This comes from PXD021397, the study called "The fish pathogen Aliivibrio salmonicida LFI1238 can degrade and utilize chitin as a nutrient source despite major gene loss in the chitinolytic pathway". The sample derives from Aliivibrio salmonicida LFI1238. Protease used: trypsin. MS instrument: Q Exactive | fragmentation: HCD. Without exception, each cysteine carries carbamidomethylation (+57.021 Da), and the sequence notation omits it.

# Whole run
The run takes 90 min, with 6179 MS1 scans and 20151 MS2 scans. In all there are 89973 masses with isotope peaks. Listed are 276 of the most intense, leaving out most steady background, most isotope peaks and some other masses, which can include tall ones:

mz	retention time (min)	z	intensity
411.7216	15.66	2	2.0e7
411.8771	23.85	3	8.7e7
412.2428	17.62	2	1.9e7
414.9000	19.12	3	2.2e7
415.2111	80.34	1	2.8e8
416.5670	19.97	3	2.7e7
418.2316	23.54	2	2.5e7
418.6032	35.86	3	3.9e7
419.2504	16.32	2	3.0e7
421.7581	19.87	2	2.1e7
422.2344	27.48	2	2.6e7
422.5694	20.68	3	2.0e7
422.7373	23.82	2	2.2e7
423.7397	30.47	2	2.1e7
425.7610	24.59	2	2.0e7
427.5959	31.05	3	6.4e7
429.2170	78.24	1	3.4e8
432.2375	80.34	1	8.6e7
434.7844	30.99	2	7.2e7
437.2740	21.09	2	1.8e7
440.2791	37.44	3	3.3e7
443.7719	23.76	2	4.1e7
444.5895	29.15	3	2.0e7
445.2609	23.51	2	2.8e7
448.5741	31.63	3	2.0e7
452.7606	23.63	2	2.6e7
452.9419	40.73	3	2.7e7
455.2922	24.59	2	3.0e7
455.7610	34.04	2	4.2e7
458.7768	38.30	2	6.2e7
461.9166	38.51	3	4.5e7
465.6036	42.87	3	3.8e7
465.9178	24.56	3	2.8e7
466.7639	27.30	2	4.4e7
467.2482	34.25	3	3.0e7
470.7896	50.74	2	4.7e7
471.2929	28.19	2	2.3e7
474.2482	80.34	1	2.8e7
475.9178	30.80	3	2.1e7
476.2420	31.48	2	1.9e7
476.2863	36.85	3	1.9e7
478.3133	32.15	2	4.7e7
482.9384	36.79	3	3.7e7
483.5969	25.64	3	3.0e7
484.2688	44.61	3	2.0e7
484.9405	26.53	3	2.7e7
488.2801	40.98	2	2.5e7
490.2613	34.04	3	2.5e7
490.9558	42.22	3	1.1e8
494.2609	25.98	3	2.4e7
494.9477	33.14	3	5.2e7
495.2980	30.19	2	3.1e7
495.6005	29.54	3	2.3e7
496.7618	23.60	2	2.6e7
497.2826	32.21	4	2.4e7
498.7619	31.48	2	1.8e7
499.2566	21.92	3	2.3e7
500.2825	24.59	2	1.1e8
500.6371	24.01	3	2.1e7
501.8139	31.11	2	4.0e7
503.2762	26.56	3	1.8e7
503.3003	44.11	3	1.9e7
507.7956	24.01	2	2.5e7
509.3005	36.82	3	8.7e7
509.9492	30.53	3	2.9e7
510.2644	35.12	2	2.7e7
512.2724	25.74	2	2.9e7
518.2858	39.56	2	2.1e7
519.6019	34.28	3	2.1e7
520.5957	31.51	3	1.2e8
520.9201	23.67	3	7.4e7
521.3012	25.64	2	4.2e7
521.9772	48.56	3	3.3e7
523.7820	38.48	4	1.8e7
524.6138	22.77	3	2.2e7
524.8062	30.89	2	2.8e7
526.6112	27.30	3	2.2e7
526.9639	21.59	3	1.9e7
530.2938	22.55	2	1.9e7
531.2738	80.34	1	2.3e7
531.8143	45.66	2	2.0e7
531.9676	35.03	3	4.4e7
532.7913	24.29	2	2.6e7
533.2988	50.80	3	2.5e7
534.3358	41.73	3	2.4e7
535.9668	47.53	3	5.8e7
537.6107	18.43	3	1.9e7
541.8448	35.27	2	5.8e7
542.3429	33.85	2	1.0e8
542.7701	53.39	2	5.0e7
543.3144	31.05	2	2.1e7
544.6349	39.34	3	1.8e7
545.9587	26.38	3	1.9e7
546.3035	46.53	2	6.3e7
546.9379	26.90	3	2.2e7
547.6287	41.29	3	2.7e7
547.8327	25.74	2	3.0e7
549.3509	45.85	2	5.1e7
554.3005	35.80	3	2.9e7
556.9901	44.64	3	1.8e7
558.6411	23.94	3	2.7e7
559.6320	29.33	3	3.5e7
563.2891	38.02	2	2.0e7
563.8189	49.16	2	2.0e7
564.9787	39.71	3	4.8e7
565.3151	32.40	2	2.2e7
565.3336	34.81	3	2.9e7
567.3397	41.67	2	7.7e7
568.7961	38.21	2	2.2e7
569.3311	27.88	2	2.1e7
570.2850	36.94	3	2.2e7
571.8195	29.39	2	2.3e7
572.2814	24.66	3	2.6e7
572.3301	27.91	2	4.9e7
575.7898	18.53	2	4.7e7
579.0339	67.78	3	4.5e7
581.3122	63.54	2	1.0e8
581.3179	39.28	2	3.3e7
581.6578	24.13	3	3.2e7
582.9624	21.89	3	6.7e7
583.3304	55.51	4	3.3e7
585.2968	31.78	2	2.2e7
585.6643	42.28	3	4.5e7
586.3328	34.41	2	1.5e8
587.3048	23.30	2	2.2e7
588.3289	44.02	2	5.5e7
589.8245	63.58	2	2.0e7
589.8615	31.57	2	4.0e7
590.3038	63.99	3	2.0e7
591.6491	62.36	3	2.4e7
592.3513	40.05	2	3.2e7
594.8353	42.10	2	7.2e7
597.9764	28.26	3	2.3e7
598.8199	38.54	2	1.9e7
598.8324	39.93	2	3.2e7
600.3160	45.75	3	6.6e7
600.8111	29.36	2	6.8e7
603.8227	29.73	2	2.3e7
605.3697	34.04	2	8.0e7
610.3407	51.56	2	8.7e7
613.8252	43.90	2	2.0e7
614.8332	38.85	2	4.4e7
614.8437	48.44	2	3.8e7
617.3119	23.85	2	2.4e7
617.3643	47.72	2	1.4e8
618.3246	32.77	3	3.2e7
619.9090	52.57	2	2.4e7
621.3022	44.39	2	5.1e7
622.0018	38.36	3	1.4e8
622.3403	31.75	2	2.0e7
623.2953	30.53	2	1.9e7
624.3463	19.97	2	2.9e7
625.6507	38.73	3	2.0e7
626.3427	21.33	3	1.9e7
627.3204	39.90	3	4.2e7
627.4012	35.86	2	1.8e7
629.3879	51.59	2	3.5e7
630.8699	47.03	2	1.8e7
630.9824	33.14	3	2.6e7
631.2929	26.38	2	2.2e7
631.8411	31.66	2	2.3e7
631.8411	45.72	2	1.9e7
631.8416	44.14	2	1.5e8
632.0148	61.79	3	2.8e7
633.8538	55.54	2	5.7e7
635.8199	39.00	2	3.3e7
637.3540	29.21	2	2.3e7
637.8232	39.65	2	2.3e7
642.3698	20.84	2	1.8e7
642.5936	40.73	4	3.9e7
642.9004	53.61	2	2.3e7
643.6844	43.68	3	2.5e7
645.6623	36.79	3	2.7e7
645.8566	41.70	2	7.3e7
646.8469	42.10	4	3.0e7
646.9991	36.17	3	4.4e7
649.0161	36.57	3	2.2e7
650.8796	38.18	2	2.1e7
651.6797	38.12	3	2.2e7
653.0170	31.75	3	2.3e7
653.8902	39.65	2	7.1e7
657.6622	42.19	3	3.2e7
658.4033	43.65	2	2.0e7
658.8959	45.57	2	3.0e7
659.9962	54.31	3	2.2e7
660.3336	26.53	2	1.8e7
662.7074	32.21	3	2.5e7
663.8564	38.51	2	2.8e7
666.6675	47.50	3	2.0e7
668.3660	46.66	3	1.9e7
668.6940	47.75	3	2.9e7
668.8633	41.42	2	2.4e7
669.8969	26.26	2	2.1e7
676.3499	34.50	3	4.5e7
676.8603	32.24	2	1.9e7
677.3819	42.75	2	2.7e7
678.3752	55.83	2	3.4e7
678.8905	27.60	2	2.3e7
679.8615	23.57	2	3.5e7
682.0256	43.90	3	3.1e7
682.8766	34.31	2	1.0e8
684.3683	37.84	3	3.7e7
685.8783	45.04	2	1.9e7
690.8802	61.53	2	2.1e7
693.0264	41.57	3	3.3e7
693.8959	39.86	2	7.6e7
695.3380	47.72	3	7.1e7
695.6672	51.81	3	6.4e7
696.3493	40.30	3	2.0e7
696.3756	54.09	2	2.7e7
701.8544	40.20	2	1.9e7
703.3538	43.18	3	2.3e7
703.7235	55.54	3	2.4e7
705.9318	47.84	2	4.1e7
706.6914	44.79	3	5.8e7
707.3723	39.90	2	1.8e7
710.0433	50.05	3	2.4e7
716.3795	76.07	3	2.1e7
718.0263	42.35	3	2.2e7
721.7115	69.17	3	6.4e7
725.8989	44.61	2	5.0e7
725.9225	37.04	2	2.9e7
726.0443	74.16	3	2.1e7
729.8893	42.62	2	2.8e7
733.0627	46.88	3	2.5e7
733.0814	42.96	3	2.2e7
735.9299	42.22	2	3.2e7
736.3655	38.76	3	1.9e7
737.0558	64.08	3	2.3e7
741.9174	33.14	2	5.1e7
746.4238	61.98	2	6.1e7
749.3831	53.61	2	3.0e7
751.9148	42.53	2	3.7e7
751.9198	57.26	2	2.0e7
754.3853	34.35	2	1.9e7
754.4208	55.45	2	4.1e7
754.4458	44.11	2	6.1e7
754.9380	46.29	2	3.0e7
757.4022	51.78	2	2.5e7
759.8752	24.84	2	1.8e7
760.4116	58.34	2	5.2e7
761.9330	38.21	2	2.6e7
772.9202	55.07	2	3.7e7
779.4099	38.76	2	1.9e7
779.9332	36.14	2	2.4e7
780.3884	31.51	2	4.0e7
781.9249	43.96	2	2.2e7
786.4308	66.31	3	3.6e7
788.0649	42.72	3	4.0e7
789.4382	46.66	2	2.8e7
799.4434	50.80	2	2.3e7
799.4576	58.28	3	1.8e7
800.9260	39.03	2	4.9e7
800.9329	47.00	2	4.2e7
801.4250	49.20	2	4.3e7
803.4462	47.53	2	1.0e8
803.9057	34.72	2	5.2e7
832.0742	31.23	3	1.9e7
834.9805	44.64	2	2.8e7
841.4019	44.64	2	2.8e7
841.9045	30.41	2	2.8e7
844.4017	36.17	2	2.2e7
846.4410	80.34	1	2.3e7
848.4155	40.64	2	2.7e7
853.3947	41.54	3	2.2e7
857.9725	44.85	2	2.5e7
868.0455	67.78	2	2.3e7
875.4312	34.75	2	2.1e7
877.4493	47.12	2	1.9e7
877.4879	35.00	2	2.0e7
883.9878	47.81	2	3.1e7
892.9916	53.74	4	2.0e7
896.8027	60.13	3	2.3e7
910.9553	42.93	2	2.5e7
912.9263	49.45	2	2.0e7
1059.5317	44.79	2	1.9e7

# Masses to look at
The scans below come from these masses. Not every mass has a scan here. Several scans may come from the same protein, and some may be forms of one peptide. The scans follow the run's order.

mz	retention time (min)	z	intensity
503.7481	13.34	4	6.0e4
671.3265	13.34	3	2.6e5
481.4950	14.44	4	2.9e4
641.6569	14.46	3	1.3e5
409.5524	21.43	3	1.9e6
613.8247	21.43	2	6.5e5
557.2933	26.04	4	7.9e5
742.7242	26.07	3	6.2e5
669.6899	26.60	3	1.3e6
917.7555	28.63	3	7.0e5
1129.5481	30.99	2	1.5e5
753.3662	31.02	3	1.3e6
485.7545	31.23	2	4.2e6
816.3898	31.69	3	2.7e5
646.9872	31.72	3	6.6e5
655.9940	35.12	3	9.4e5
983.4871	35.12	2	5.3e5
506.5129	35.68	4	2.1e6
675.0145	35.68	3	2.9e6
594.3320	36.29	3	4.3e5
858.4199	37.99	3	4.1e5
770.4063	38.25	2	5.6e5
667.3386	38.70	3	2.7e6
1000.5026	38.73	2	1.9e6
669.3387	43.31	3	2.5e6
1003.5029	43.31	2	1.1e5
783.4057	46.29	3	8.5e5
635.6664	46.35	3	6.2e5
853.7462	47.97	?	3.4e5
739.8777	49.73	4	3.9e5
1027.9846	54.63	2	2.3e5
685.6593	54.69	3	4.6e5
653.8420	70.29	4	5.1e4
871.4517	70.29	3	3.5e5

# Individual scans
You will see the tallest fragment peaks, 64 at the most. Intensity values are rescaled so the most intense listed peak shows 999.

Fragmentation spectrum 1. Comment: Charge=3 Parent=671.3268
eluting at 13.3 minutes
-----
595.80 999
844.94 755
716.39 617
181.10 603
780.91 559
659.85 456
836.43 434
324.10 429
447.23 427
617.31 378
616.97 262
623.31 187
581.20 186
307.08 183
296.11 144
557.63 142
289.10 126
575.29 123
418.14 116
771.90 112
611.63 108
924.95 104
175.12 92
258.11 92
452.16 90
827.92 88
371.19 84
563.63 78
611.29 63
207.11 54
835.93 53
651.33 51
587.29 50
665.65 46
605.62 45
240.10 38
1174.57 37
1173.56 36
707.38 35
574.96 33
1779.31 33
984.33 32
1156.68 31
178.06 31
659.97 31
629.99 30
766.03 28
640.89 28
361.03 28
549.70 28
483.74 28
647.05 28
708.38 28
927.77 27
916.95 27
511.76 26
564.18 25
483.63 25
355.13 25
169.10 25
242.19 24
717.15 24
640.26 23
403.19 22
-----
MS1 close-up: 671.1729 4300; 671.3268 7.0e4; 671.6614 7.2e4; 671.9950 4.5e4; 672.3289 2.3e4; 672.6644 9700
Peak identities:
internal PA 169.10
y1 175.12
internal QE-H2O 240.10
internal IK 242.19
internal QE 258.11
internal CQ 289.10
a2 296.11
b2 324.10
internal QEI 371.19
internal CQE 418.14
y7++ 447.23
b3 452.16
y8++ 511.76
y14+++ 563.63
b4-NH3 564.18
b4 581.20
y10-NH3++ 587.29
y10++ 595.80
y15+++ 616.97
y15+++ M+1 617.31
y5 623.31
y11-NH3++ 651.33
y11++ 659.85
precursor-NH3+++ 665.65
y12-H2O++ 707.38
y12++ 716.39
y13-H2O++ 771.90
y13++ 780.91
y14-H2O++ 835.93
y14-NH3++ 836.43
y14++ 844.94
y15++ 924.95
y10-NH3 1173.56
y10-NH3 M+1 1174.57
Matches:
- YCQEIKPAENRPYTSR, secure, 99%
From: Fructose-1,6-bisphosphatase class 1 (fbp, B6EPV3)

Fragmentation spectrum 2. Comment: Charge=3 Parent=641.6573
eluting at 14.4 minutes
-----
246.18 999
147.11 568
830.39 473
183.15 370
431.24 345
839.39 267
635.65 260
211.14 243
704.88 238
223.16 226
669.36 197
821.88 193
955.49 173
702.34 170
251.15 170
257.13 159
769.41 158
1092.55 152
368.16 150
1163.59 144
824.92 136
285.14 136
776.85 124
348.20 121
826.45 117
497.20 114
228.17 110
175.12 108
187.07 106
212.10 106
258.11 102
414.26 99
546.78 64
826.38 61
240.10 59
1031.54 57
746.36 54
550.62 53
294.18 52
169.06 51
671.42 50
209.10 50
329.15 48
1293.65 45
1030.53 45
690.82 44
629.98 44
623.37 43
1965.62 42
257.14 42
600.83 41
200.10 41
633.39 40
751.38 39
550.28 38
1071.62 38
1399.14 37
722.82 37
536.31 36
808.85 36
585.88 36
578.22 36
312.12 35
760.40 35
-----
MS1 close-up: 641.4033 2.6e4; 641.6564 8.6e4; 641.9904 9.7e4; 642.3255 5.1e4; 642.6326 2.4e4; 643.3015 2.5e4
Peak identities:
y1 147.11
b2-H2O 169.06
b2 187.07
internal AQ 200.10
internal AH 209.10
y2-H2O 228.17
b3-H2O 240.10
y2 246.18
internal GAQ 257.13
b3 258.11
internal AQE 329.15
b4-H2O 368.16
b5-H2O 497.20
y10++ 536.31
y11++ 600.83
precursor-H2O+++ 635.65
y12++ 669.36
y13++ 704.88
y14-H2O++ 760.40
y14++ 769.41
y15-NH3++ 824.92
b16-H2O++ 830.39
b16++ 839.39
y10 1071.62
Matches:
- EGAQEAHEAIRPSSVDVK, secure, 99%
From: DNA topoisomerase 1 (topA, B6EJI6)

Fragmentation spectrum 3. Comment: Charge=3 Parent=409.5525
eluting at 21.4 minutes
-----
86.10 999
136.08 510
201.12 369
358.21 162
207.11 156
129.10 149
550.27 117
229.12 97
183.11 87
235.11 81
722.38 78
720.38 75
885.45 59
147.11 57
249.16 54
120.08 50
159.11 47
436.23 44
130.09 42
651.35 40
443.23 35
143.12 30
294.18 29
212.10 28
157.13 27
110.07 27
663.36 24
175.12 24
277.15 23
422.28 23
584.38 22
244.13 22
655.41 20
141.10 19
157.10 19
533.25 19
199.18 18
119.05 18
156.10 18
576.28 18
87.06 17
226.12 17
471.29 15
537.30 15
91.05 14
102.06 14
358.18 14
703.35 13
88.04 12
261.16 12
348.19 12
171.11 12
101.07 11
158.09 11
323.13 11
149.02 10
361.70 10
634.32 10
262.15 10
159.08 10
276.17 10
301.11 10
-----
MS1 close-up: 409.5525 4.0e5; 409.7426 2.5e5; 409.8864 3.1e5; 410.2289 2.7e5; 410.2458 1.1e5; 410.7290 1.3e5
Peak identities:
imm. L/I 86.10
imm. N 87.06
imm. D 88.04
imm. F 120.08
y1-H2O 129.10
y1-NH3 130.09
imm. Y 136.08
y1 147.11
a2 201.12
b2 229.12
internal DK 244.13
y2-H2O 276.17
y2-NH3 277.15
y2 294.18
internal AND 301.11
y6++ 361.70
y3 422.28
y7++ 443.23
y4 537.30
y5-NH3 634.32
y5 651.35
y6 722.38
y7 885.45
Matches:
- LDIYANDKFK, secure, 99%
From: Fructose-1,6-bisphosphatase class 1 (fbp, B6EPV3)
Probable second peptide in the scan: YALIPNK/2 at m/z 409.74, with b2 235.11, y2 261.16, b3 348.19, y3 358.21, y4 471.29, y5 584.38, y6 655.41

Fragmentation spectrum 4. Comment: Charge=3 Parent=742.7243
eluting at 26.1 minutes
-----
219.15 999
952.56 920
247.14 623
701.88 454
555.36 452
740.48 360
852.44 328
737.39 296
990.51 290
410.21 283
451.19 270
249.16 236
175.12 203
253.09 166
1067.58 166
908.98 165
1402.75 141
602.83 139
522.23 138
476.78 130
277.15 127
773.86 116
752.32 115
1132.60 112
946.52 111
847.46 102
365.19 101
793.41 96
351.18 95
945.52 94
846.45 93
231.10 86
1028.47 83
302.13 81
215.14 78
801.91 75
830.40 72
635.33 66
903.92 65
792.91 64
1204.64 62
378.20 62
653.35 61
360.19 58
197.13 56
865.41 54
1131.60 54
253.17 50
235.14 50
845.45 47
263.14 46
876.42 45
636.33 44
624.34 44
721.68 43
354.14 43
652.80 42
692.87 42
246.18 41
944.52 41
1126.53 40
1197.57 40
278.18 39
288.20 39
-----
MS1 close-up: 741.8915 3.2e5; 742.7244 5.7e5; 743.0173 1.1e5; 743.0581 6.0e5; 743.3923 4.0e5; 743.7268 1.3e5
Peak identities:
y1 175.12
internal LT-H2O 197.13
internal LT 215.14
a2 219.15
internal TE 231.10
internal VY-CO 235.14
b2 247.14
internal YL-CO 249.16
internal HD 253.09
internal VY 263.14
internal YL 277.15
y5++ 278.18
y2 288.20
internal TEA 302.13
internal THD 354.14
internal YLT-H2O 360.19
internal YLT 378.20
b3 410.21
internal PTHD 451.19
y9++ 476.78
y5 555.36
y11++ 602.83
b5 624.34
y12++ 653.35
y13-H2O++ 692.87
y13++ 701.88
y14++ 737.39
y7 740.48
y15-H2O++ 792.91
y15-H2O++ M+1 793.41
y15++ 801.91
y16++ 852.44
b16-NH3++ 876.42
y17++ 908.98
y9 952.56
y18++ 990.51
y10 1067.58
y11 1204.64
y13 1402.75
Matches:
- FVYLTEAPTHDPDGKPAVIR, secure, 99%
From: DNA topoisomerase 1 (topA, B6EJI6)

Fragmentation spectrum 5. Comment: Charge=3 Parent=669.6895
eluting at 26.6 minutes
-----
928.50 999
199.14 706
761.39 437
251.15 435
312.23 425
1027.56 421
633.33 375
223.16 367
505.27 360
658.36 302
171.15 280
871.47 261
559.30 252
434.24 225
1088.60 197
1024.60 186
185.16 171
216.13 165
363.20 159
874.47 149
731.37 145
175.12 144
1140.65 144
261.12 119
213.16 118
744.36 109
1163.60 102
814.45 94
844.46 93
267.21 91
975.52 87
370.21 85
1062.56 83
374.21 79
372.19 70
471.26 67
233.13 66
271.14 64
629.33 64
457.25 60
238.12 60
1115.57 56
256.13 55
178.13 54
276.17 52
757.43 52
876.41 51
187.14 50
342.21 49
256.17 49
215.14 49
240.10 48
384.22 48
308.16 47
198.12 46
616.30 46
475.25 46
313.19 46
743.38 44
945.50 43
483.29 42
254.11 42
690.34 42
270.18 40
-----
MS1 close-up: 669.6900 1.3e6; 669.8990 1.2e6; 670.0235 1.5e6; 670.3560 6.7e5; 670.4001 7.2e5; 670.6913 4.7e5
Peak identities:
y1 175.12
internal IT-CO 187.14
b2-H2O 198.12
internal IT 215.14
b2 216.13
internal PY-CO 233.13
internal PSA-H2O 238.12
internal PSA 256.13
internal PY 261.12
internal QAA 271.14
y2 276.17
y6-H2O++ 308.16
b3 313.19
y3 363.20
internal LQQ 370.21
y7-H2O++ 372.19
internal PYI 374.21
internal KPSA 384.22
y4 434.24
b5 471.26
internal PYIT 475.25
y5 505.27
y6-NH3 616.30
internal PSAPYI 629.33
y6 633.33
b7 731.37
y7-H2O 743.38
y7-NH3 744.36
y7 761.39
b8 844.46
y8 874.47
b9 945.50
y9 975.52
y10 1062.56
b11-H2O 1115.57
y11 1163.60
Matches:
- SKPSAPYITSTLQQAASTR, secure, 99%
From: DNA topoisomerase 1 (topA, B6EJI6)
Probable second peptide in the scan: VVIVGGGVVGANAAR/2 at m/z 669.90, with b2 199.14, b3 312.23, y6 559.30, y7 658.36, y8 757.43, y9 814.45, y10 871.47, y11 928.50, y12 1027.56, y13 1140.65

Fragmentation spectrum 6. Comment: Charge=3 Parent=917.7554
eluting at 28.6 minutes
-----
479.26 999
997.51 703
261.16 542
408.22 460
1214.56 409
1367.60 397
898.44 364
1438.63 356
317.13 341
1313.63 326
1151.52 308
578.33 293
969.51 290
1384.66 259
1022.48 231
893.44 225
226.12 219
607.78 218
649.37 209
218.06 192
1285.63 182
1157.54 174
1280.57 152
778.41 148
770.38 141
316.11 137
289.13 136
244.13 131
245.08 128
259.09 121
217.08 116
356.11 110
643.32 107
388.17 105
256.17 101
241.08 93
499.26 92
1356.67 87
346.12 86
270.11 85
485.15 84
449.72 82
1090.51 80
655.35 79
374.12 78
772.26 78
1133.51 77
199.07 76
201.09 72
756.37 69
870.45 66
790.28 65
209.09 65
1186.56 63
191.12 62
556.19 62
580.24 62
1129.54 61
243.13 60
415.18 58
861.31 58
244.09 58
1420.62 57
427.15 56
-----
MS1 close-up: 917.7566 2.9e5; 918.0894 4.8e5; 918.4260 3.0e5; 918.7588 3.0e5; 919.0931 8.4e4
Peak identities:
internal SE-H2O 199.07
internal EA 201.09
internal SE 217.08
internal CG 218.06
internal EE-H2O 241.08
internal LE 243.13
internal EN 244.09
y2-NH3 244.13
internal ED 245.08
b3 256.17
internal EE 259.09
y2 261.16
internal DEA 316.11
internal VCG 317.13
internal SEE 346.12
internal EED-H2O 356.11
internal EED 374.12
internal QVC 388.17
y3 408.22
internal DEAV 415.18
b8++ 449.72
y4 479.26
y5 578.33
b11++ 607.78
y6 649.37
b6 655.35
b7 770.38
y7 778.41
a8 870.45
y8 893.44
b8 898.44
a9 969.51
b9 997.51
y9 1022.48
a10 1129.54
y10-H2O 1133.51
y10 1151.52
b10 1157.54
a11 1186.56
b11 1214.56
y11 1280.57
a12 1285.63
b12 1313.63
a13 1356.67
y12 1367.60
b13 1384.66
y13-H2O 1420.62
y13 1438.63
Matches:
- AALENRDQVCGVASEEEDEAVAFNK, secure, 99%
From: Fructose-1,6-bisphosphatase class 1 (fbp, B6EPV3)

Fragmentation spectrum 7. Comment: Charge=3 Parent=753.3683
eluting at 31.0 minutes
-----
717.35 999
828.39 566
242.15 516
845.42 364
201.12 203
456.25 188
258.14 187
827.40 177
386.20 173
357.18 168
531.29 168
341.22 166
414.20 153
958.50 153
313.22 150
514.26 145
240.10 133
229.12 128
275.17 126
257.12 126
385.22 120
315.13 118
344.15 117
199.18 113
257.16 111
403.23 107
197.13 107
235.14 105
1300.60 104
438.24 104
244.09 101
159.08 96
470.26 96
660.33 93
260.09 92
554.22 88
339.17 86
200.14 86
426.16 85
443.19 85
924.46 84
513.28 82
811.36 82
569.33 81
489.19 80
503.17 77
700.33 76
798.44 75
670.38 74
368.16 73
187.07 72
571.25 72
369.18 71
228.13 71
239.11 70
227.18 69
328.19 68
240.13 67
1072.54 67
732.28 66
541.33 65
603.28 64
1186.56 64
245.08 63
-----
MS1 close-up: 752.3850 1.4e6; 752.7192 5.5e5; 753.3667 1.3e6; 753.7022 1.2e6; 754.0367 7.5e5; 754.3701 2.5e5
Peak identities:
internal TG 159.08
internal GE 187.07
internal NI-CO 200.14
internal DI-CO 201.12
internal NI 228.13
internal DI 229.12
b3 242.15
internal EN 244.09
internal DE 245.08
internal QQ 257.12
y2-H2O 257.16
y2-NH3 258.14
internal SGD 260.09
y2 275.17
a4 313.22
internal QGE 315.13
internal LVD 328.19
internal ENI-H2O 339.17
b4 341.22
internal ENI 357.18
y3-H2O 385.22
y3-NH3 386.20
y3 403.23
y7-H2O++ 414.20
b5-H2O 438.24
internal QGEQ 443.19
b5 456.25
y4-H2O 513.28
y4-NH3 514.26
y4 531.29
a6 541.33
b6 569.33
y5 660.33
b7 670.38
y6-NH3 700.33
y6 717.35
b9 798.44
y7-H2O 827.40
y7-NH3 828.39
y7 845.42
y8 958.50
y9 1072.54
b13 1186.56
b14 1300.60
Matches:
- AGLVDITGASGDENIQGEQQQK, secure, 99%
From: Fructose-1,6-bisphosphatase class 1 (fbp, B6EPV3)

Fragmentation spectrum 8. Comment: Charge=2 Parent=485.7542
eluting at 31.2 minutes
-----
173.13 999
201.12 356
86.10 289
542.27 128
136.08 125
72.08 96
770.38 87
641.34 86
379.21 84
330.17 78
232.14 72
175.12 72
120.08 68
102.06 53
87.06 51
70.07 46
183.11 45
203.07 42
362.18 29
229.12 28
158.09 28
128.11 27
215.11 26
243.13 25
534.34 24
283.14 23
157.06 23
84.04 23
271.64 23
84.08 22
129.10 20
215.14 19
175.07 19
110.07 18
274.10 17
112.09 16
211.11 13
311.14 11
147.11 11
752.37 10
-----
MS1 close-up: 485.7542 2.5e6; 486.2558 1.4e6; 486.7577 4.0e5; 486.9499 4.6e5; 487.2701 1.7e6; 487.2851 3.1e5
Peak identities:
imm. V 72.08
imm. E-H2O 84.04
imm. L/I 86.10
imm. E 102.06
imm. R-NH3 112.09
imm. F 120.08
imm. Y 136.08
y1-NH3 158.09
a2 173.13
y1 175.12
b2-H2O 183.11
b2 201.12
internal EV-H2O 211.11
y2-NH3 215.11
internal LE-CO 215.14
internal EV 229.12
y2 232.14
internal LE 243.13
y4++ 271.64
internal YF-CO 283.14
internal YF 311.14
b3 330.17
y3-NH3 362.18
y3 379.21
y4 542.27
y5 641.34
y6-H2O 752.37
y6 770.38
Matches:
- SLEVYFGR, probable, 90%
- SDAYFVLR, outside chance, 5%
The fragments do not clearly separate these candidates.

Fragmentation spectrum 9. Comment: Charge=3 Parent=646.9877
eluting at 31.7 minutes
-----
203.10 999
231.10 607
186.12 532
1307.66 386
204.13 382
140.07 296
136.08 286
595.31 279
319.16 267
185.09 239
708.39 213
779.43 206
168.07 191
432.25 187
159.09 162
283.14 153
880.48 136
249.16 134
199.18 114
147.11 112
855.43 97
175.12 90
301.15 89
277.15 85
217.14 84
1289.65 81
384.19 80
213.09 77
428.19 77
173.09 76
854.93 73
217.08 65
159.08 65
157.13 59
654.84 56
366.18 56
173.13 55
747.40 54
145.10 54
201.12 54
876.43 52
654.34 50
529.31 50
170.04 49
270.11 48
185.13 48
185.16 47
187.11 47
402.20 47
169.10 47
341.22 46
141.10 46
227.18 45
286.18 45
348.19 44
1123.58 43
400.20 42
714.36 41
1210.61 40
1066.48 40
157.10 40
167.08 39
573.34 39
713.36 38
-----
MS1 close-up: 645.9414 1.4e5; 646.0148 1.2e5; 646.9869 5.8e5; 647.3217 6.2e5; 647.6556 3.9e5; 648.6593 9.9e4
Peak identities:
imm. Y 136.08
internal TA-CO 145.10
y1 147.11
internal PS-CO 157.10
internal AL-CO 157.13
imm. W 159.09
internal PS-H2O 167.08
internal TA 173.09
internal PS 185.09
internal AL 185.13
y2-H2O 186.12
y2-NH3 187.11
a2 203.10
y2 204.13
b2-H2O 213.09
internal TD 217.08
b2 231.10
internal LY-CO 249.16
internal LY 277.15
internal TAL 286.18
y3-H2O 301.15
y3 319.16
internal ALY 348.19
internal TDGK 402.20
b9-H2O++ 428.19
y4 432.25
y5 595.31
y12++ 654.34
y12++ M+1 654.84
y6 708.39
y7 779.43
y16++ 854.93
y16++ M+1 855.43
y8 880.48
y10 1123.58
y11 1210.61
y12-H2O 1289.65
y12 1307.66
Matches:
- TETDGKPSGWTALYLDGK, secure, 99%
From: DNA topoisomerase 1 (topA, B6EJI6)

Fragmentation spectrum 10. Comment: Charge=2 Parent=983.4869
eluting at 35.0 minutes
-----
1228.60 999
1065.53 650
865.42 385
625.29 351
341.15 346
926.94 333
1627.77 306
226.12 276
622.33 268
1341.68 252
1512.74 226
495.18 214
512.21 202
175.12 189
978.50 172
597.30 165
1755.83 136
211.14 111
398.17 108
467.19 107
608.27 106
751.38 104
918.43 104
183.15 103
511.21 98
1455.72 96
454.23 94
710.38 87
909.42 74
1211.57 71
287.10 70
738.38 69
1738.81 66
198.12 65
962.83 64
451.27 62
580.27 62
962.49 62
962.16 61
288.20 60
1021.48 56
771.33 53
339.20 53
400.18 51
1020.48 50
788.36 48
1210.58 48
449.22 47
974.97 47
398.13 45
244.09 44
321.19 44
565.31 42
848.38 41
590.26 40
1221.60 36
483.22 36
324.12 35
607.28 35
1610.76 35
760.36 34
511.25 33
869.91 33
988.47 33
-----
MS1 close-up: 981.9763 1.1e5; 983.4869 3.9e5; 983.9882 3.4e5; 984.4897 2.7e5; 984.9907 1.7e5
Peak identities:
y1 175.12
a2 183.15
internal PQ-CO 198.12
b2 211.14
internal PQ 226.12
internal QD 244.09
internal DGN 287.10
y2 288.20
b3-H2O 321.19
b3 339.20
internal PQD 341.15
internal PQDG 398.17
internal DGNI 400.18
y3 451.27
b4 454.23
b5 511.25
internal PQDGN 512.21
y4 565.31
a6 597.30
b6-H2O 607.28
b6-NH3 608.27
y5 622.33
b6 625.29
a7 710.38
b7 738.38
y6 751.38
y7 865.42
y16-NH3++ 918.43
y16++ 926.94
precursor-NH3++ 974.97
y8 978.50
b9 988.47
y9 1065.53
y10-H2O 1210.58
y10-NH3 1211.57
y10 1228.60
y11 1341.68
y12 1455.72
y13 1512.74
y14-NH3 1610.76
y14 1627.77
y15-NH3 1738.81
y15 1755.83
Matches:
- IPQDGNIYSINEGNYIR, secure, 99%
From: Fructose-1,6-bisphosphatase class 1 (fbp, B6EPV3)

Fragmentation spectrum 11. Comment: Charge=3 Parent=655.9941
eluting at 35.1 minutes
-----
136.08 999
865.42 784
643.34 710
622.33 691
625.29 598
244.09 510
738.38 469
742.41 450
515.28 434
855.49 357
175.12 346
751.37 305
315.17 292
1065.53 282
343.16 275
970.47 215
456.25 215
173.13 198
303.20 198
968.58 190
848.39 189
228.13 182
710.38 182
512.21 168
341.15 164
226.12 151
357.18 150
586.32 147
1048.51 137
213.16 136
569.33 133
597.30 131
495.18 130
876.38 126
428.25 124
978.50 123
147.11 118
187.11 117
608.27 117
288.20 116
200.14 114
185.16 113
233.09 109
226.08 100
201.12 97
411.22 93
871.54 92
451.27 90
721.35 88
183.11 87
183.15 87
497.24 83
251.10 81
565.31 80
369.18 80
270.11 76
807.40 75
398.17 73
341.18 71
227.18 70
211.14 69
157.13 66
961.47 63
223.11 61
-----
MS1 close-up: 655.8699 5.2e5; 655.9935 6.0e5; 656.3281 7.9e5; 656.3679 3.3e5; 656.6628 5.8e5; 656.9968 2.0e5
The same neutral mass as scan 10, at another charge and at about the same time. Shared peaks include that scan's y2, y3, y4, y5, y6, y7, y8 and y9.
Peak identities:
imm. Y 136.08
internal SI-CO 173.13
y1 175.12
internal SI-H2O 183.11
a2 183.15
internal NI-CO 200.14
internal SI 201.12
b2 211.14
internal YS-CO 223.11
internal PQ 226.12
internal NI 228.13
internal YS-H2O 233.09
internal YS 251.10
y2 288.20
internal SIN 315.17
internal PQD 341.15
internal INE 357.18
internal PQDG 398.17
y3 451.27
internal PQDGN 512.21
y4 565.31
a6 597.30
b6-NH3 608.27
y5 622.33
b6 625.29
a7 710.38
b7-NH3 721.35
b7 738.38
y6 751.37
y7-NH3 848.39
y7 865.42
y8-NH3 961.47
b9-H2O 970.47
y8 978.50
y9-NH3 1048.51
y9 1065.53
Matches:
- IPQDGNIYSINEGNYIR, secure, 99%
From: Fructose-1,6-bisphosphatase class 1 (fbp, B6EPV3)
Probable second peptide in the scan: GADVLLVGAPDGVK/2 at m/z 655.87, with y1 147.11, b3 244.09, y3 303.20, b4 343.16, b5 456.25, y5 515.28, b6 569.33, y6 586.32, y7 643.34, y8 742.41, y9 855.49, y10 968.58

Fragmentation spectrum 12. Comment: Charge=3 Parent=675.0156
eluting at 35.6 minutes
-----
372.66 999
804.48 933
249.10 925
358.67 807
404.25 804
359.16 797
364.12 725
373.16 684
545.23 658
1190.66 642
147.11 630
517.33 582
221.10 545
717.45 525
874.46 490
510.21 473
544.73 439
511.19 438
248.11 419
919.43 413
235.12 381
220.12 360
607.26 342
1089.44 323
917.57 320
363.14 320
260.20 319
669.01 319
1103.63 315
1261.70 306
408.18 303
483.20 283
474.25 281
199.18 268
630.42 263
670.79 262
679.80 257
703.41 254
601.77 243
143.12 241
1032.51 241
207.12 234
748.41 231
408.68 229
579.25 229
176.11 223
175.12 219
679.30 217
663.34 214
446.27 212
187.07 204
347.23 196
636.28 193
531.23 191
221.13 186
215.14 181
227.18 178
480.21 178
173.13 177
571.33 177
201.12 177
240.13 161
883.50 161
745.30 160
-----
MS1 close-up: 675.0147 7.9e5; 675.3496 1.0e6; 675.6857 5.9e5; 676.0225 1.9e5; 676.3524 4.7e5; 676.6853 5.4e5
Peak identities:
y1 147.11
internal LS-CO 173.13
internal GE 187.07
internal LI-CO 199.18
internal LS 201.12
internal PH-CO 207.12
internal LI 227.18
internal PH 235.12
b2-H2O 248.11
b2-NH3 249.10
y2 260.20
y3 347.23
b3-H2O 363.14
b3-NH3 364.12
b6-H2O++ 372.66
b6-NH3++ 373.16
y4 404.25
b7-H2O++ 408.18
b7-NH3++ 408.68
b9-H2O++ 480.21
b4-H2O 510.21
b4-NH3 511.19
y5 517.33
b10-H2O++ 544.73
b10-NH3++ 545.23
internal PHASGE 579.25
b11-NH3++ 601.77
b5-H2O 607.26
y6 630.42
precursor-H2O+++ 669.01
y7 717.45
b6-NH3 745.30
y15++ 748.41
y8 804.48
y9 917.57
b10-NH3 1089.44
y11 1103.63
y12 1190.66
y13 1261.70
Matches:
- QHDFPHASGELSSLIGSIK, secure, 99%
From: Fructose-1,6-bisphosphatase class 1 (fbp, B6EPV3)

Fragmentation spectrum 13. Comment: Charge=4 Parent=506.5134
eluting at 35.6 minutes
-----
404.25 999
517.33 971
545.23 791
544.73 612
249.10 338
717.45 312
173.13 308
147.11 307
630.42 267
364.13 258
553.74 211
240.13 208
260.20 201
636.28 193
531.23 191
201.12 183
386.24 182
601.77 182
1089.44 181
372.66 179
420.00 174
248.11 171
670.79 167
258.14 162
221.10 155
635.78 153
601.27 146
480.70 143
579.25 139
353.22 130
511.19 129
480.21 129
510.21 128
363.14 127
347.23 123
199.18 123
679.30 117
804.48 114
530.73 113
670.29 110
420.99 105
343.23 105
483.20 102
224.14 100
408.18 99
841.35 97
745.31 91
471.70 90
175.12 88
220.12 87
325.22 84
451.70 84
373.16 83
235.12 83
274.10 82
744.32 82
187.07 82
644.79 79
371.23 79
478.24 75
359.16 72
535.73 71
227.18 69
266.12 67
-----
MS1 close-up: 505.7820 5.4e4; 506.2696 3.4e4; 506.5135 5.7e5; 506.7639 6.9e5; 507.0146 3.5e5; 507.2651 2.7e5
Same neutral mass as scan 12, in a different charge state and at about the same time. Shared peaks include scan 12's y1, y2, y3, y4, y5, y6, y7 and y8.
Peak identities:
y1 147.11
internal LS-CO 173.13
internal GE 187.07
internal LI-CO 199.18
internal LS 201.12
internal LI 227.18
internal PH 235.12
internal IGS-H2O 240.13
b2-H2O 248.11
b2-NH3 249.10
internal IGS 258.14
y2 260.20
b2 266.12
internal SGE 274.10
y3 347.23
b3-H2O 363.14
b3-NH3 364.13
internal SLIG 371.23
b6-H2O++ 372.66
b6-NH3++ 373.16
y4-H2O 386.24
y4 404.25
b7-H2O++ 408.18
b8-H2O++ 451.70
b9-H2O++ 480.21
b9-NH3++ 480.70
b4-H2O 510.21
b4-NH3 511.19
y5 517.33
b10-H2O++ 544.73
b10-NH3++ 545.23
b10++ 553.74
internal PHASGE 579.25
b11-H2O++ 601.27
b11-NH3++ 601.77
y6 630.42
b12-H2O++ 644.79
y7 717.45
b6-H2O 744.32
b6-NH3 745.31
y8 804.48
b10-NH3 1089.44
Matches:
- QHDFPHASGELSSLIGSIK, secure, 99%
From: Fructose-1,6-bisphosphatase class 1 (fbp, B6EPV3)

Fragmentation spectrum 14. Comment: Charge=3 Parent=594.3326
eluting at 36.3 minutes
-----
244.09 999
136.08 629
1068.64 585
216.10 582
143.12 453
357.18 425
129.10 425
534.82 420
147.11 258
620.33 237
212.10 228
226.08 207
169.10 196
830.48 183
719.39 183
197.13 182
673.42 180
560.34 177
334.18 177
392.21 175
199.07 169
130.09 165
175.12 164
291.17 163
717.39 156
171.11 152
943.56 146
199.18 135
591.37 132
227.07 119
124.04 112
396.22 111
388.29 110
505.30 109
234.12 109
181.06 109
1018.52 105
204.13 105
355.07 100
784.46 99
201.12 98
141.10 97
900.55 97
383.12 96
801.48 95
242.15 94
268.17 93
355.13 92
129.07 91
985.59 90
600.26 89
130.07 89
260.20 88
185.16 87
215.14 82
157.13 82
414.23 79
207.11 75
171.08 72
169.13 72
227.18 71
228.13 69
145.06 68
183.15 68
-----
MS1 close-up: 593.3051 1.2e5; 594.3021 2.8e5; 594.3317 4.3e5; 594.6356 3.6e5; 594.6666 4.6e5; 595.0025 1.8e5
Peak identities:
y1-H2O 129.10
y1-NH3 130.09
y1 147.11
a2 216.10
b2-H2O 226.08
b2-NH3 227.07
b2 244.09
y2 260.20
internal PAV 268.17
internal DQL 357.18
y3 388.29
internal PAVQ 396.22
internal LGDK 414.23
y10++ 534.82
y5 560.34
y11++ 591.37
b5 600.26
y6 673.42
y7-NH3 784.46
y7 801.48
y8 900.55
y10 1068.64
Matches:
- NEDQLLPAVQLGDKLK, secure, 99%
From: DNA topoisomerase 1 (topA, B6EJI6)
Probable second peptide in the scan: GIYAPNFGGGQVDITSGK/3 at m/z 594.30, with b2 171.11, y2 204.13, y3 291.17, b3 334.18, y4 392.21, y5 505.30, y6 620.33, y7 719.39, y11 1018.52

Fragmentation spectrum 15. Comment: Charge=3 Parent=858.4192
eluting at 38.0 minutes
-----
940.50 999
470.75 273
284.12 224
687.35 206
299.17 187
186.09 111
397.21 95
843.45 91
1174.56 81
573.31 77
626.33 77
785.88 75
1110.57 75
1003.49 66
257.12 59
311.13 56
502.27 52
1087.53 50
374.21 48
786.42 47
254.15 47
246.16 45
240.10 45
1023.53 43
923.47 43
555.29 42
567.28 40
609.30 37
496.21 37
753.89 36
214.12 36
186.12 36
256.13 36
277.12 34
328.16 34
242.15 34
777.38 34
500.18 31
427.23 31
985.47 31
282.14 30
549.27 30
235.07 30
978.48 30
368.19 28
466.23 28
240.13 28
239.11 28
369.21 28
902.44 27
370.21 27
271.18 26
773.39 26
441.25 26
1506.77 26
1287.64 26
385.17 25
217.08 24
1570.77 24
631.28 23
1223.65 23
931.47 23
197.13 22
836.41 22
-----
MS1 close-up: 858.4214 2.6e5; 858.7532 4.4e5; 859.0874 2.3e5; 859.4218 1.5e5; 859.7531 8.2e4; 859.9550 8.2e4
Peak identities:
b2 186.09
internal VN-CO 186.12
internal VN 214.12
internal SM(+15.99) 235.07
internal IQ 242.15
y2 246.16
internal PGV 254.15
internal TPG 256.13
internal QQ 257.12
a3 271.18
internal FE 277.12
b3-NH3 282.14
internal PGE 284.12
b3 299.17
internal QQA 328.16
internal PGVN 368.19
internal IQQ 370.21
y3 374.21
internal ETPG 385.17
internal PGEL 397.21
b4 427.23
internal AIQQ 441.25
y9++ 470.75
y4 502.27
b5 555.29
y5 573.31
b6-NH3 609.30
b6 626.33
internal PGELSM(+15.99) 631.28
y6 687.35
y15-CH4SO++ 753.89
b7 773.39
y15-NH3++ 777.38
y15++ 785.88
y7 786.42
y16++ 836.41
y8 843.45
b8 902.44
y9-NH3 923.47
y9 940.50
b9-H2O 985.47
b9 1003.49
y10-CH4SO 1023.53
y10 1087.53
y11-CH4SO 1110.57
y11 1174.56
y12-CH4SO 1223.65
y12 1287.64
y15-CH4SO 1506.77
y15 1570.77
Matches:
- NAIQQAFETPGELSM(+15.99)PGVNAQQAR, secure, 99%
From: DNA topoisomerase 1 (topA, B6EJI6)

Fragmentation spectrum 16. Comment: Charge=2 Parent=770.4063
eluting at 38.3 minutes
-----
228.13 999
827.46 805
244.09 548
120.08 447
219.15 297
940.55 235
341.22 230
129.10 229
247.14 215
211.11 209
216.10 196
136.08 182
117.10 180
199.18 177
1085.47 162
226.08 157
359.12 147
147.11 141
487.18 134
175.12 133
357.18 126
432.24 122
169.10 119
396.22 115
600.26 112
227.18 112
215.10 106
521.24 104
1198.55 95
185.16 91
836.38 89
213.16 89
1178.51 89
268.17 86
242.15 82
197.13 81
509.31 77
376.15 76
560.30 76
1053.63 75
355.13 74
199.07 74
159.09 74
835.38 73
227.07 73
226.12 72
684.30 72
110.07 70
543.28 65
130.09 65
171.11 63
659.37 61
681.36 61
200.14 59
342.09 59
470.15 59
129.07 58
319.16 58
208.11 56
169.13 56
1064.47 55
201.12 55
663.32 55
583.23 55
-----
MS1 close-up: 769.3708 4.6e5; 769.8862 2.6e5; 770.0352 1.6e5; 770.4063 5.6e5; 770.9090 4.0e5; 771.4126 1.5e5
Against scan 14, this peptide measures about 241.18 Da lighter. Shared peaks include scan 14's b2, b5 and y1. Moved by the same mass: scan 14's y5 to 319.16 (y3 here), y6 to 432.24 (y4 here), y7 to 560.30 (y5 here), y8 to 659.37 (y6 here), y10 to 827.46 (y8 here).
Peak identities:
y1-H2O 129.10
y1-NH3 130.09
y1 147.11
a2 216.10
b2-H2O 226.08
b2-NH3 227.07
b2 244.09
internal PAV 268.17
y3 319.16
b3-NH3 342.09
internal DQL 357.18
b3 359.12
internal PAVQ 396.22
y4 432.24
b4-NH3 470.15
b4 487.18
internal PAVQL 509.31
y5-NH3 543.28
y5 560.30
b5-NH3 583.23
b5 600.26
y6 659.37
y8 827.46
y9 940.55
y10 1053.63
Matches:
- NEDQLLPAVQLGDK, secure, 99%
From: DNA topoisomerase 1 (topA, B6EJI6)
Probable second peptide in the scan: VQIIGGTWYGGEMK/2 at m/z 769.89, with b2 228.13, b3 341.22, y5 521.24, y6 684.30, y10 1085.47, y11 1198.55

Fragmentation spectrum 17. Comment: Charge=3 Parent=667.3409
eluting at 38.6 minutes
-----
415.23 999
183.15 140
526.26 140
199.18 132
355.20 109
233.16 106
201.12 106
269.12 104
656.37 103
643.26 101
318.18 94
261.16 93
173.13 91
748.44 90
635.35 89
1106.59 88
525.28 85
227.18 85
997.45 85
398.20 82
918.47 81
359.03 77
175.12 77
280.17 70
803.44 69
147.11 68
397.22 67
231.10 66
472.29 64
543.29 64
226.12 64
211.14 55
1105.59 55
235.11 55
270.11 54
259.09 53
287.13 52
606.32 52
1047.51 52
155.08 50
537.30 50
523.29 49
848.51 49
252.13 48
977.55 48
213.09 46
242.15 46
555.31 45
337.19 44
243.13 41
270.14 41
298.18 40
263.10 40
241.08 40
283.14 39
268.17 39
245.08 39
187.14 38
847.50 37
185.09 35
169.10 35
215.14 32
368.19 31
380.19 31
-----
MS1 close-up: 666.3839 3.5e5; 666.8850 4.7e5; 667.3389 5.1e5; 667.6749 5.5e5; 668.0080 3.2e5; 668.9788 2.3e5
Peak identities:
y1 147.11
internal PG 155.08
internal PA 169.10
a2 173.13
internal PI-CO 183.15
internal SP 185.09
b2 201.12
internal PI 211.14
internal TE-H2O 213.09
internal QP 226.12
internal TE 231.10
internal DF-CO 235.11
internal EE-H2O 241.08
internal LQ 242.15
internal ED 245.08
internal PAT-H2O 252.13
internal EE 259.09
y2 261.16
internal DF 263.10
internal PIG 268.17
internal PGN 269.12
internal PAT 270.14
b3-H2O 280.17
internal QPG 283.14
b3 298.18
y3 318.18
internal SPIG 355.20
y4-H2O 397.22
y4-NH3 398.20
y4 415.23
internal PIGSPA 523.29
y5-NH3 526.26
b6-H2O 537.30
y5 543.29
b6 555.31
internal PATEED 643.26
y6 656.37
y7 803.44
y8 918.47
y9 1047.51
Matches:
- ISPIGSPATEEDFLQPGNK, secure, 99%
From: Fructose-1,6-bisphosphatase class 1 (fbp, B6EPV3)
Probable second peptide in the scan: ILEEVIYPTVR/2 at m/z 666.38, with y1 175.12, b2 227.18, y4 472.29, y5 635.35, y6 748.44, y7 847.50, y9 1105.59

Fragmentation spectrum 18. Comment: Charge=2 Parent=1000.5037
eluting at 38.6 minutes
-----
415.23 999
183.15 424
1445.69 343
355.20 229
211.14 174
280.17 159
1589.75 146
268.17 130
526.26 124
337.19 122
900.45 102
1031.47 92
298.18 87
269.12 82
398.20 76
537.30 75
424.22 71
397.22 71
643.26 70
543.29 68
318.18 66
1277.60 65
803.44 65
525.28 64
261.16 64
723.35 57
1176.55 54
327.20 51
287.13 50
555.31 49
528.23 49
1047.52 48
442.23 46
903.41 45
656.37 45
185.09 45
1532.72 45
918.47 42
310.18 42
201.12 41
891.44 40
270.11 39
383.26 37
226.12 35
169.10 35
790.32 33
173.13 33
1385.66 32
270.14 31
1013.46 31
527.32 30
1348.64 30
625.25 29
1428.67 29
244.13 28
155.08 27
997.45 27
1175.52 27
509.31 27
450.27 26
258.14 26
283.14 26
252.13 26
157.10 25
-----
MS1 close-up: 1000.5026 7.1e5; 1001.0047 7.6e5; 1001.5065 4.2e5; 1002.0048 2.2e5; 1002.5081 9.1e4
Same neutral mass as scan 17, at another charge and at about the same time. Shared peaks include that scan's y2, y3, y4, y5, y6, y7, y8 and y9.
Peak identities:
internal PG 155.08
internal SP-CO 157.10
internal PA 169.10
a2 173.13
internal PI-CO 183.15
internal SP 185.09
b2 201.12
internal PI 211.14
internal QP 226.12
y2-NH3 244.13
internal PAT-H2O 252.13
internal IGS 258.14
y2 261.16
internal PIG 268.17
internal PGN 269.12
internal PAT 270.14
b3-H2O 280.17
internal QPG 283.14
b3 298.18
y3 318.18
internal SPIG 355.20
y4-H2O 397.22
y4-NH3 398.20
y4 415.23
b5-H2O 450.27
y5-NH3 526.26
a6 527.32
internal PATEE 528.23
b6-H2O 537.30
y5 543.29
b6 555.31
internal PATEED 643.26
y6 656.37
y13++ 723.35
y7 803.44
y17-H2O++ 891.44
y17++ 900.45
y8 918.47
y9 1047.52
y10 1176.55
y11 1277.60
y12 1348.64
y13-NH3 1428.67
y13 1445.69
y14 1532.72
y15 1589.75
Matches:
- ISPIGSPATEEDFLQPGNK, secure, 99%
From: Fructose-1,6-bisphosphatase class 1 (fbp, B6EPV3)

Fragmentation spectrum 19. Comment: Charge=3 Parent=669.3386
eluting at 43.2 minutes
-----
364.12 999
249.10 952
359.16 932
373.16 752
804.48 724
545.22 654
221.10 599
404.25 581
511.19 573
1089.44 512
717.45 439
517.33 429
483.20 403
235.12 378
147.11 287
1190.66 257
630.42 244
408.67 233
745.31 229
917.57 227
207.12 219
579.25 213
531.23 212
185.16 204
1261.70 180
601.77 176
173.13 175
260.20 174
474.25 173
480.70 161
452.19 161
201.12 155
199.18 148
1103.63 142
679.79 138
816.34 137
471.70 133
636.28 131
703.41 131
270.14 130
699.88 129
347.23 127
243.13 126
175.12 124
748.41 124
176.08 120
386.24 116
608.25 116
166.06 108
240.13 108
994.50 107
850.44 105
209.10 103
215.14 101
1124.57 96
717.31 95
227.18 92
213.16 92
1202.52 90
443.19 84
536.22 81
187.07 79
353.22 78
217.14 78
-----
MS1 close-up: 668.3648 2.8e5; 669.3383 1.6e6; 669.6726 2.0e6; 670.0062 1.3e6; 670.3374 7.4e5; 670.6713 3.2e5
Compared with scan 13, this peptide measures about 17.03 Da lighter. Shared peaks include scan 13's y1, y2, y3, y4, y5, y6, y7 and y8. Moved by the same mass, divided by the ion's charge: that scan's b2 to 249.10, b10++ to 545.22.
Peak identities:
y1 147.11
internal LS-CO 173.13
internal GE 187.07
internal LI-CO 199.18
internal LS 201.12
internal PH-CO 207.12
internal HA 209.10
internal EL-CO 215.14
a2 221.10
internal LI 227.18
internal PH 235.12
internal EL 243.13
b2 249.10
y2 260.20
y3 347.23
b3 364.12
b6++ 373.16
y4-H2O 386.24
y4 404.25
b7++ 408.67
b8-H2O++ 443.19
b8++ 452.19
b9-H2O++ 471.70
b9++ 480.70
a4 483.20
b4 511.19
y5 517.33
b10-H2O++ 536.22
b10++ 545.22
internal PHASGE 579.25
b11++ 601.77
b5 608.25
y6 630.42
b12-H2O++ 636.28
b13-H2O++ 679.79
y14++ 699.88
a6 717.31
y7 717.45
b6 745.31
y15++ 748.41
y8 804.48
b7 816.34
y9 917.57
b10 1089.44
y11 1103.63
y12 1190.66
b11 1202.52
y13 1261.70
Matches:
- (-17.03)-QHDFPHASGELSSLIGSIK, secure, 99%
From: Fructose-1,6-bisphosphatase class 1 (fbp, B6EPV3)

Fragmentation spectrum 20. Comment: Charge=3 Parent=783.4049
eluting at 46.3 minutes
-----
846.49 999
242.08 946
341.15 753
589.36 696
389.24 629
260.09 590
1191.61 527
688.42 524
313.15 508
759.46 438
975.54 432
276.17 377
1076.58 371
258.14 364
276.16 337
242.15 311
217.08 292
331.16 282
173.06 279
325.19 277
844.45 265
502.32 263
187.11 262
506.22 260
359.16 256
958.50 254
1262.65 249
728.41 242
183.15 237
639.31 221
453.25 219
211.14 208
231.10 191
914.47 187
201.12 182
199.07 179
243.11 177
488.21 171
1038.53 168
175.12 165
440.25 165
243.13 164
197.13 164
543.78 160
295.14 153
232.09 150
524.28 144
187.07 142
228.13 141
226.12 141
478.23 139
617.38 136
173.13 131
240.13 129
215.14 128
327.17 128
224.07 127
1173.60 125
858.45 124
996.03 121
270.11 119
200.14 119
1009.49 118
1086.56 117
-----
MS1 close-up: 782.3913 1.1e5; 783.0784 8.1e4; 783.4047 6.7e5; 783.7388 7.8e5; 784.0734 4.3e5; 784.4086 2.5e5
Peak identities:
b2 173.06
internal SI-CO 173.13
internal PL-CO 183.15
internal AD 187.07
internal SV 187.11
internal DT-H2O 199.07
internal LN-CO 200.14
internal SI 201.12
internal PL 211.14
internal LE-CO 215.14
internal DT 217.08
internal LN 228.13
internal TE 231.10
a3 232.09
b3-H2O 242.08
internal NQ 243.11
internal LE 243.13
y2-H2O 258.14
b3 260.09
y2 276.16
internal FK 276.17
internal PLN 325.19
a4 331.16
b4-H2O 341.15
b4 359.16
y3 389.24
internal PLNQ 453.25
a5 478.23
b5-H2O 488.21
y4 502.32
b5 506.22
internal PLNQA 524.28
b10++ 543.78
y5 589.36
internal PLNQAD 639.31
y6 688.42
y7 759.46
b8 844.45
y8 846.49
b9 958.50
y9 975.54
y10 1076.58
b10 1086.56
y11-H2O 1173.60
y11 1191.61
y12 1262.65
Matches:
- N(+0.98)GSVFKPLNQADTESAVSILEK, secure, 98%
From: DNA topoisomerase 1 (topA, B6EJI6)

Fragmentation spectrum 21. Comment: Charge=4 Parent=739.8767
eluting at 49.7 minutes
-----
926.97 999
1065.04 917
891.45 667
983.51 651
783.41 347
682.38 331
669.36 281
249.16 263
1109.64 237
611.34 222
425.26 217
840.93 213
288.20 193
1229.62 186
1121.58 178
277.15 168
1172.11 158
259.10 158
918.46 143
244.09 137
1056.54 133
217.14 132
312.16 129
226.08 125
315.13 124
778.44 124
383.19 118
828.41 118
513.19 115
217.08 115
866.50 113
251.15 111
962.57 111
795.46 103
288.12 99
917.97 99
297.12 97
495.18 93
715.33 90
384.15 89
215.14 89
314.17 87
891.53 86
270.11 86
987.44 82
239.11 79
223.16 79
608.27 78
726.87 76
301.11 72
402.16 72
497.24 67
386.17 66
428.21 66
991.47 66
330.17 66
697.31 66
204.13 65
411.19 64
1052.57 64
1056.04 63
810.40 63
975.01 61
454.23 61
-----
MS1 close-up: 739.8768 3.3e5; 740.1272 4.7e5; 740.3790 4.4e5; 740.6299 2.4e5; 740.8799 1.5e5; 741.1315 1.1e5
Peak identities:
internal TI 215.14
internal DT 217.08
internal HL-CO 223.16
internal EN-H2O 226.08
internal EN 244.09
internal IY-CO 249.16
internal HL 251.15
internal ADT-H2O 270.11
internal IY 277.15
internal ADT 288.12
y2 288.20
internal AEN-H2O 297.12
internal NAD 301.11
internal DTI-H2O 312.16
b3 314.17
internal AEN 315.13
internal DTI 330.17
internal AENA 386.17
internal NADT 402.16
b4-NH3 411.19
y3 425.26
b4 428.21
y4 611.34
y11++ 669.36
y5 682.38
b7-H2O 697.31
b7 715.33
y12++ 726.87
y13++ 783.41
y6 795.46
b8-H2O 810.40
b8 828.41
y14++ 840.93
y7 866.50
y15++ 891.45
y16-H2O++ 917.97
y16-NH3++ 918.46
y16++ 926.97
y17-NH3++ 975.01
y17++ 983.51
b9 991.47
y9 1052.57
y18-H2O++ 1056.04
y18-NH3++ 1056.54
y18++ 1065.04
y19++ 1121.58
y20++ 1172.11
y21++ 1229.62
Matches:
- LAENADTIYLATDLDREGEAIAWHLR, secure, 99%
From: DNA topoisomerase 1 (topA, B6EJI6)

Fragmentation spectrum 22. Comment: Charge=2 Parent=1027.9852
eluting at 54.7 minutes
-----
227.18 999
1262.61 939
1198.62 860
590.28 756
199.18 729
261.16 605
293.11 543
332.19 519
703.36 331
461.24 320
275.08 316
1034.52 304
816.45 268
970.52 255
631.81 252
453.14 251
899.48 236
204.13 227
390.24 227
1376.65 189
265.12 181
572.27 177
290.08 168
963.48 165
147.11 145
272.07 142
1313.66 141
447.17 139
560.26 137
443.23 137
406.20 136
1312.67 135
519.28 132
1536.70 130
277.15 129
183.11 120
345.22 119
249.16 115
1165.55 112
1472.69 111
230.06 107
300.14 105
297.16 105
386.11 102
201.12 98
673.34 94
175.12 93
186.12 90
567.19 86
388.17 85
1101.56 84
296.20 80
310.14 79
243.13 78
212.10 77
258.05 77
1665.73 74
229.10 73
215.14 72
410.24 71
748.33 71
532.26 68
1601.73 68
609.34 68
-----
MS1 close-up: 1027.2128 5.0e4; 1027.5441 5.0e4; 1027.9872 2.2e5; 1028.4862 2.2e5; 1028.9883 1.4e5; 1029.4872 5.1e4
Peak identities:
y1 147.11
y2-H2O 186.12
a2 199.18
y2 204.13
internal NP 212.10
internal IE-CO 215.14
b2 227.18
internal PM 229.10
internal IE 243.13
internal LY-CO 249.16
y3 261.16
internal YE-CO 265.12
internal EC-H2O 272.07
internal CN 275.08
internal LY 277.15
internal EC 290.08
internal YE 293.11
internal PMA 300.14
y4 332.19
b3 390.24
internal LYE 406.20
y5-H2O 443.23
internal PMAM(+15.99) 447.17
internal YEC 453.14
y5 461.24
b4 519.28
internal PMAM(+15.99)L 560.26
internal YECN 567.19
y6-H2O 572.27
y6 590.28
y12++ 631.81
internal PMAM(+15.99)LI 673.34
y7 703.36
y8 816.45
y9-CH4SO 899.48
y9 963.48
y10-CH4SO 970.52
y10 1034.52
y11-CH4SO 1101.56
y11 1165.55
y12-CH4SO 1198.62
y12 1262.61
y13 1376.65
y14-CH4SO 1472.69
y14 1536.70
y15-CH4SO 1601.73
y15 1665.73
Matches:
- LLYECNPMAM(+15.99)LIEEAGGK, secure, 99%
From: Fructose-1,6-bisphosphatase class 1 (fbp, B6EPV3)

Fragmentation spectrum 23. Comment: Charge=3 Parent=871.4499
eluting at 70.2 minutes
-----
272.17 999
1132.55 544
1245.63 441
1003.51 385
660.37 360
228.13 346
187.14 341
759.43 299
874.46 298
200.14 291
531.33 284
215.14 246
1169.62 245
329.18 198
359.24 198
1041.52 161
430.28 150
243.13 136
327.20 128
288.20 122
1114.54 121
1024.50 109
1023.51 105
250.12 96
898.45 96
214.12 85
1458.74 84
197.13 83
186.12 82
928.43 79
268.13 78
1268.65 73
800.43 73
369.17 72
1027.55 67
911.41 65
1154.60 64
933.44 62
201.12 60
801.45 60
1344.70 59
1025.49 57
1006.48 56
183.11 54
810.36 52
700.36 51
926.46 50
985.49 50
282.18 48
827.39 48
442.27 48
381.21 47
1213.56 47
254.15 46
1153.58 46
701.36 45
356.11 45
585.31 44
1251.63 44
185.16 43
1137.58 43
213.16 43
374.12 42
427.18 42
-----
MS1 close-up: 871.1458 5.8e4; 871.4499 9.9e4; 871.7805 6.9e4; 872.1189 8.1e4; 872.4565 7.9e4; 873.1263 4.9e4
Peak identities:
internal VL-CO 185.16
internal NV-CO 186.12
a2 187.14
b2-H2O 197.13
internal IN-CO 200.14
internal VL 213.16
internal NV 214.12
b2 215.14
internal IN 228.13
internal LE 243.13
y2 288.20
internal INV 327.20
b3 329.18
internal EED-H2O 356.11
y3 359.24
internal EED 374.12
y4 430.28
b4 442.27
y5 531.33
y6 660.37
y7 759.43
y8 874.46
b9-NH3 911.41
b9 928.43
y9-H2O 985.49
y9 1003.51
b10-H2O 1023.51
b10-NH3 1024.50
b10 1041.52
y10-H2O 1114.54
y10 1132.55
b11-NH3 1137.58
b11 1154.60
y11 1245.63
b12-NH3 1251.63
b12 1268.65
y12 1344.70
y13 1458.74
Matches:
- TINLGNEEGIINVLEEDVETAALR, secure, 99%
From: DNA topoisomerase 1 (topA, B6EJI6)

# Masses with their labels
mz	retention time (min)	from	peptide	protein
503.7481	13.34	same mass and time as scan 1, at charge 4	YCQEIKPAENRPYTSR	fbp
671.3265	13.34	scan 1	YCQEIKPAENRPYTSR	fbp
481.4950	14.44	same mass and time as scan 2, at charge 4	EGAQEAHEAIRPSSVDVK	topA
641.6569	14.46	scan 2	EGAQEAHEAIRPSSVDVK	topA
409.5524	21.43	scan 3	LDIYANDKFK	fbp
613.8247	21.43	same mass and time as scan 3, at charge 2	LDIYANDKFK	fbp
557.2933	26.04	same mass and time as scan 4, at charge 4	FVYLTEAPTHDPDGKPAVIR	topA
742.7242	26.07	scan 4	FVYLTEAPTHDPDGKPAVIR	topA
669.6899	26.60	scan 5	SKPSAPYITSTLQQAASTR	topA
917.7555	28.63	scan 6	AALENRDQVCGVASEEEDEAVAFNK	fbp
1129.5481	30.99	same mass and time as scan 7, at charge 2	AGLVDITGASGDENIQGEQQQK	fbp
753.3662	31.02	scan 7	AGLVDITGASGDENIQGEQQQK	fbp
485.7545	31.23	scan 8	SLEVYFGR	-
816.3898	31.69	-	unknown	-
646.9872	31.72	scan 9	TETDGKPSGWTALYLDGK	topA
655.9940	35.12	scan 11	IPQDGNIYSINEGNYIR	fbp
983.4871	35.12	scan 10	IPQDGNIYSINEGNYIR	fbp
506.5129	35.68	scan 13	QHDFPHASGELSSLIGSIK	fbp
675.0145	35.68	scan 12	QHDFPHASGELSSLIGSIK	fbp
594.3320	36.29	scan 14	NEDQLLPAVQLGDKLK	topA
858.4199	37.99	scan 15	NAIQQAFETPGELSM(+15.99)PGVNAQQAR	topA
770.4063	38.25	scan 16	NEDQLLPAVQLGDK	topA
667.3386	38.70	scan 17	ISPIGSPATEEDFLQPGNK	fbp
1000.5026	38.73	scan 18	ISPIGSPATEEDFLQPGNK	fbp
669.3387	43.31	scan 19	(-17.03)-QHDFPHASGELSSLIGSIK	fbp
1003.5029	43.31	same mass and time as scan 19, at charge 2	(-17.03)-QHDFPHASGELSSLIGSIK	fbp
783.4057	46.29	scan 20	N(+0.98)GSVFKPLNQADTESAVSILEK	topA
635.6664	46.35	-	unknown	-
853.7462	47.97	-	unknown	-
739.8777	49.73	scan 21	LAENADTIYLATDLDREGEAIAWHLR	topA
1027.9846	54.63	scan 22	LLYECNPMAM(+15.99)LIEEAGGK	fbp
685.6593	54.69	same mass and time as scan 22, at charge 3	LLYECNPMAM(+15.99)LIEEAGGK	fbp
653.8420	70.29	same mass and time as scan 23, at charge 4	TINLGNEEGIINVLEEDVETAALR	topA
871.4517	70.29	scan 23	TINLGNEEGIINVLEEDVETAALR	topA

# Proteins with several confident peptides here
- Scans 1, 3, 6, 7, 10, 11, 12, 13, 17, 18, 19 and 22: 8 peptides of Fructose-1,6-bisphosphatase class 1 (fbp, B6EPV3). These scans cover residues 15-33, 46-102, 139-157, 201-217, 228-243 and 277-294 of its 336 residues.
- Scans 2, 4, 5, 9, 14, 15, 16, 20, 21 and 23: 10 peptides of DNA topoisomerase 1 (topA, B6EJI6). These scans cover residues 105-130, 151-174, 248-269, 284-302, 365-382, 450-465, 638-661, 815-834 and 846-863 of its 879 residues.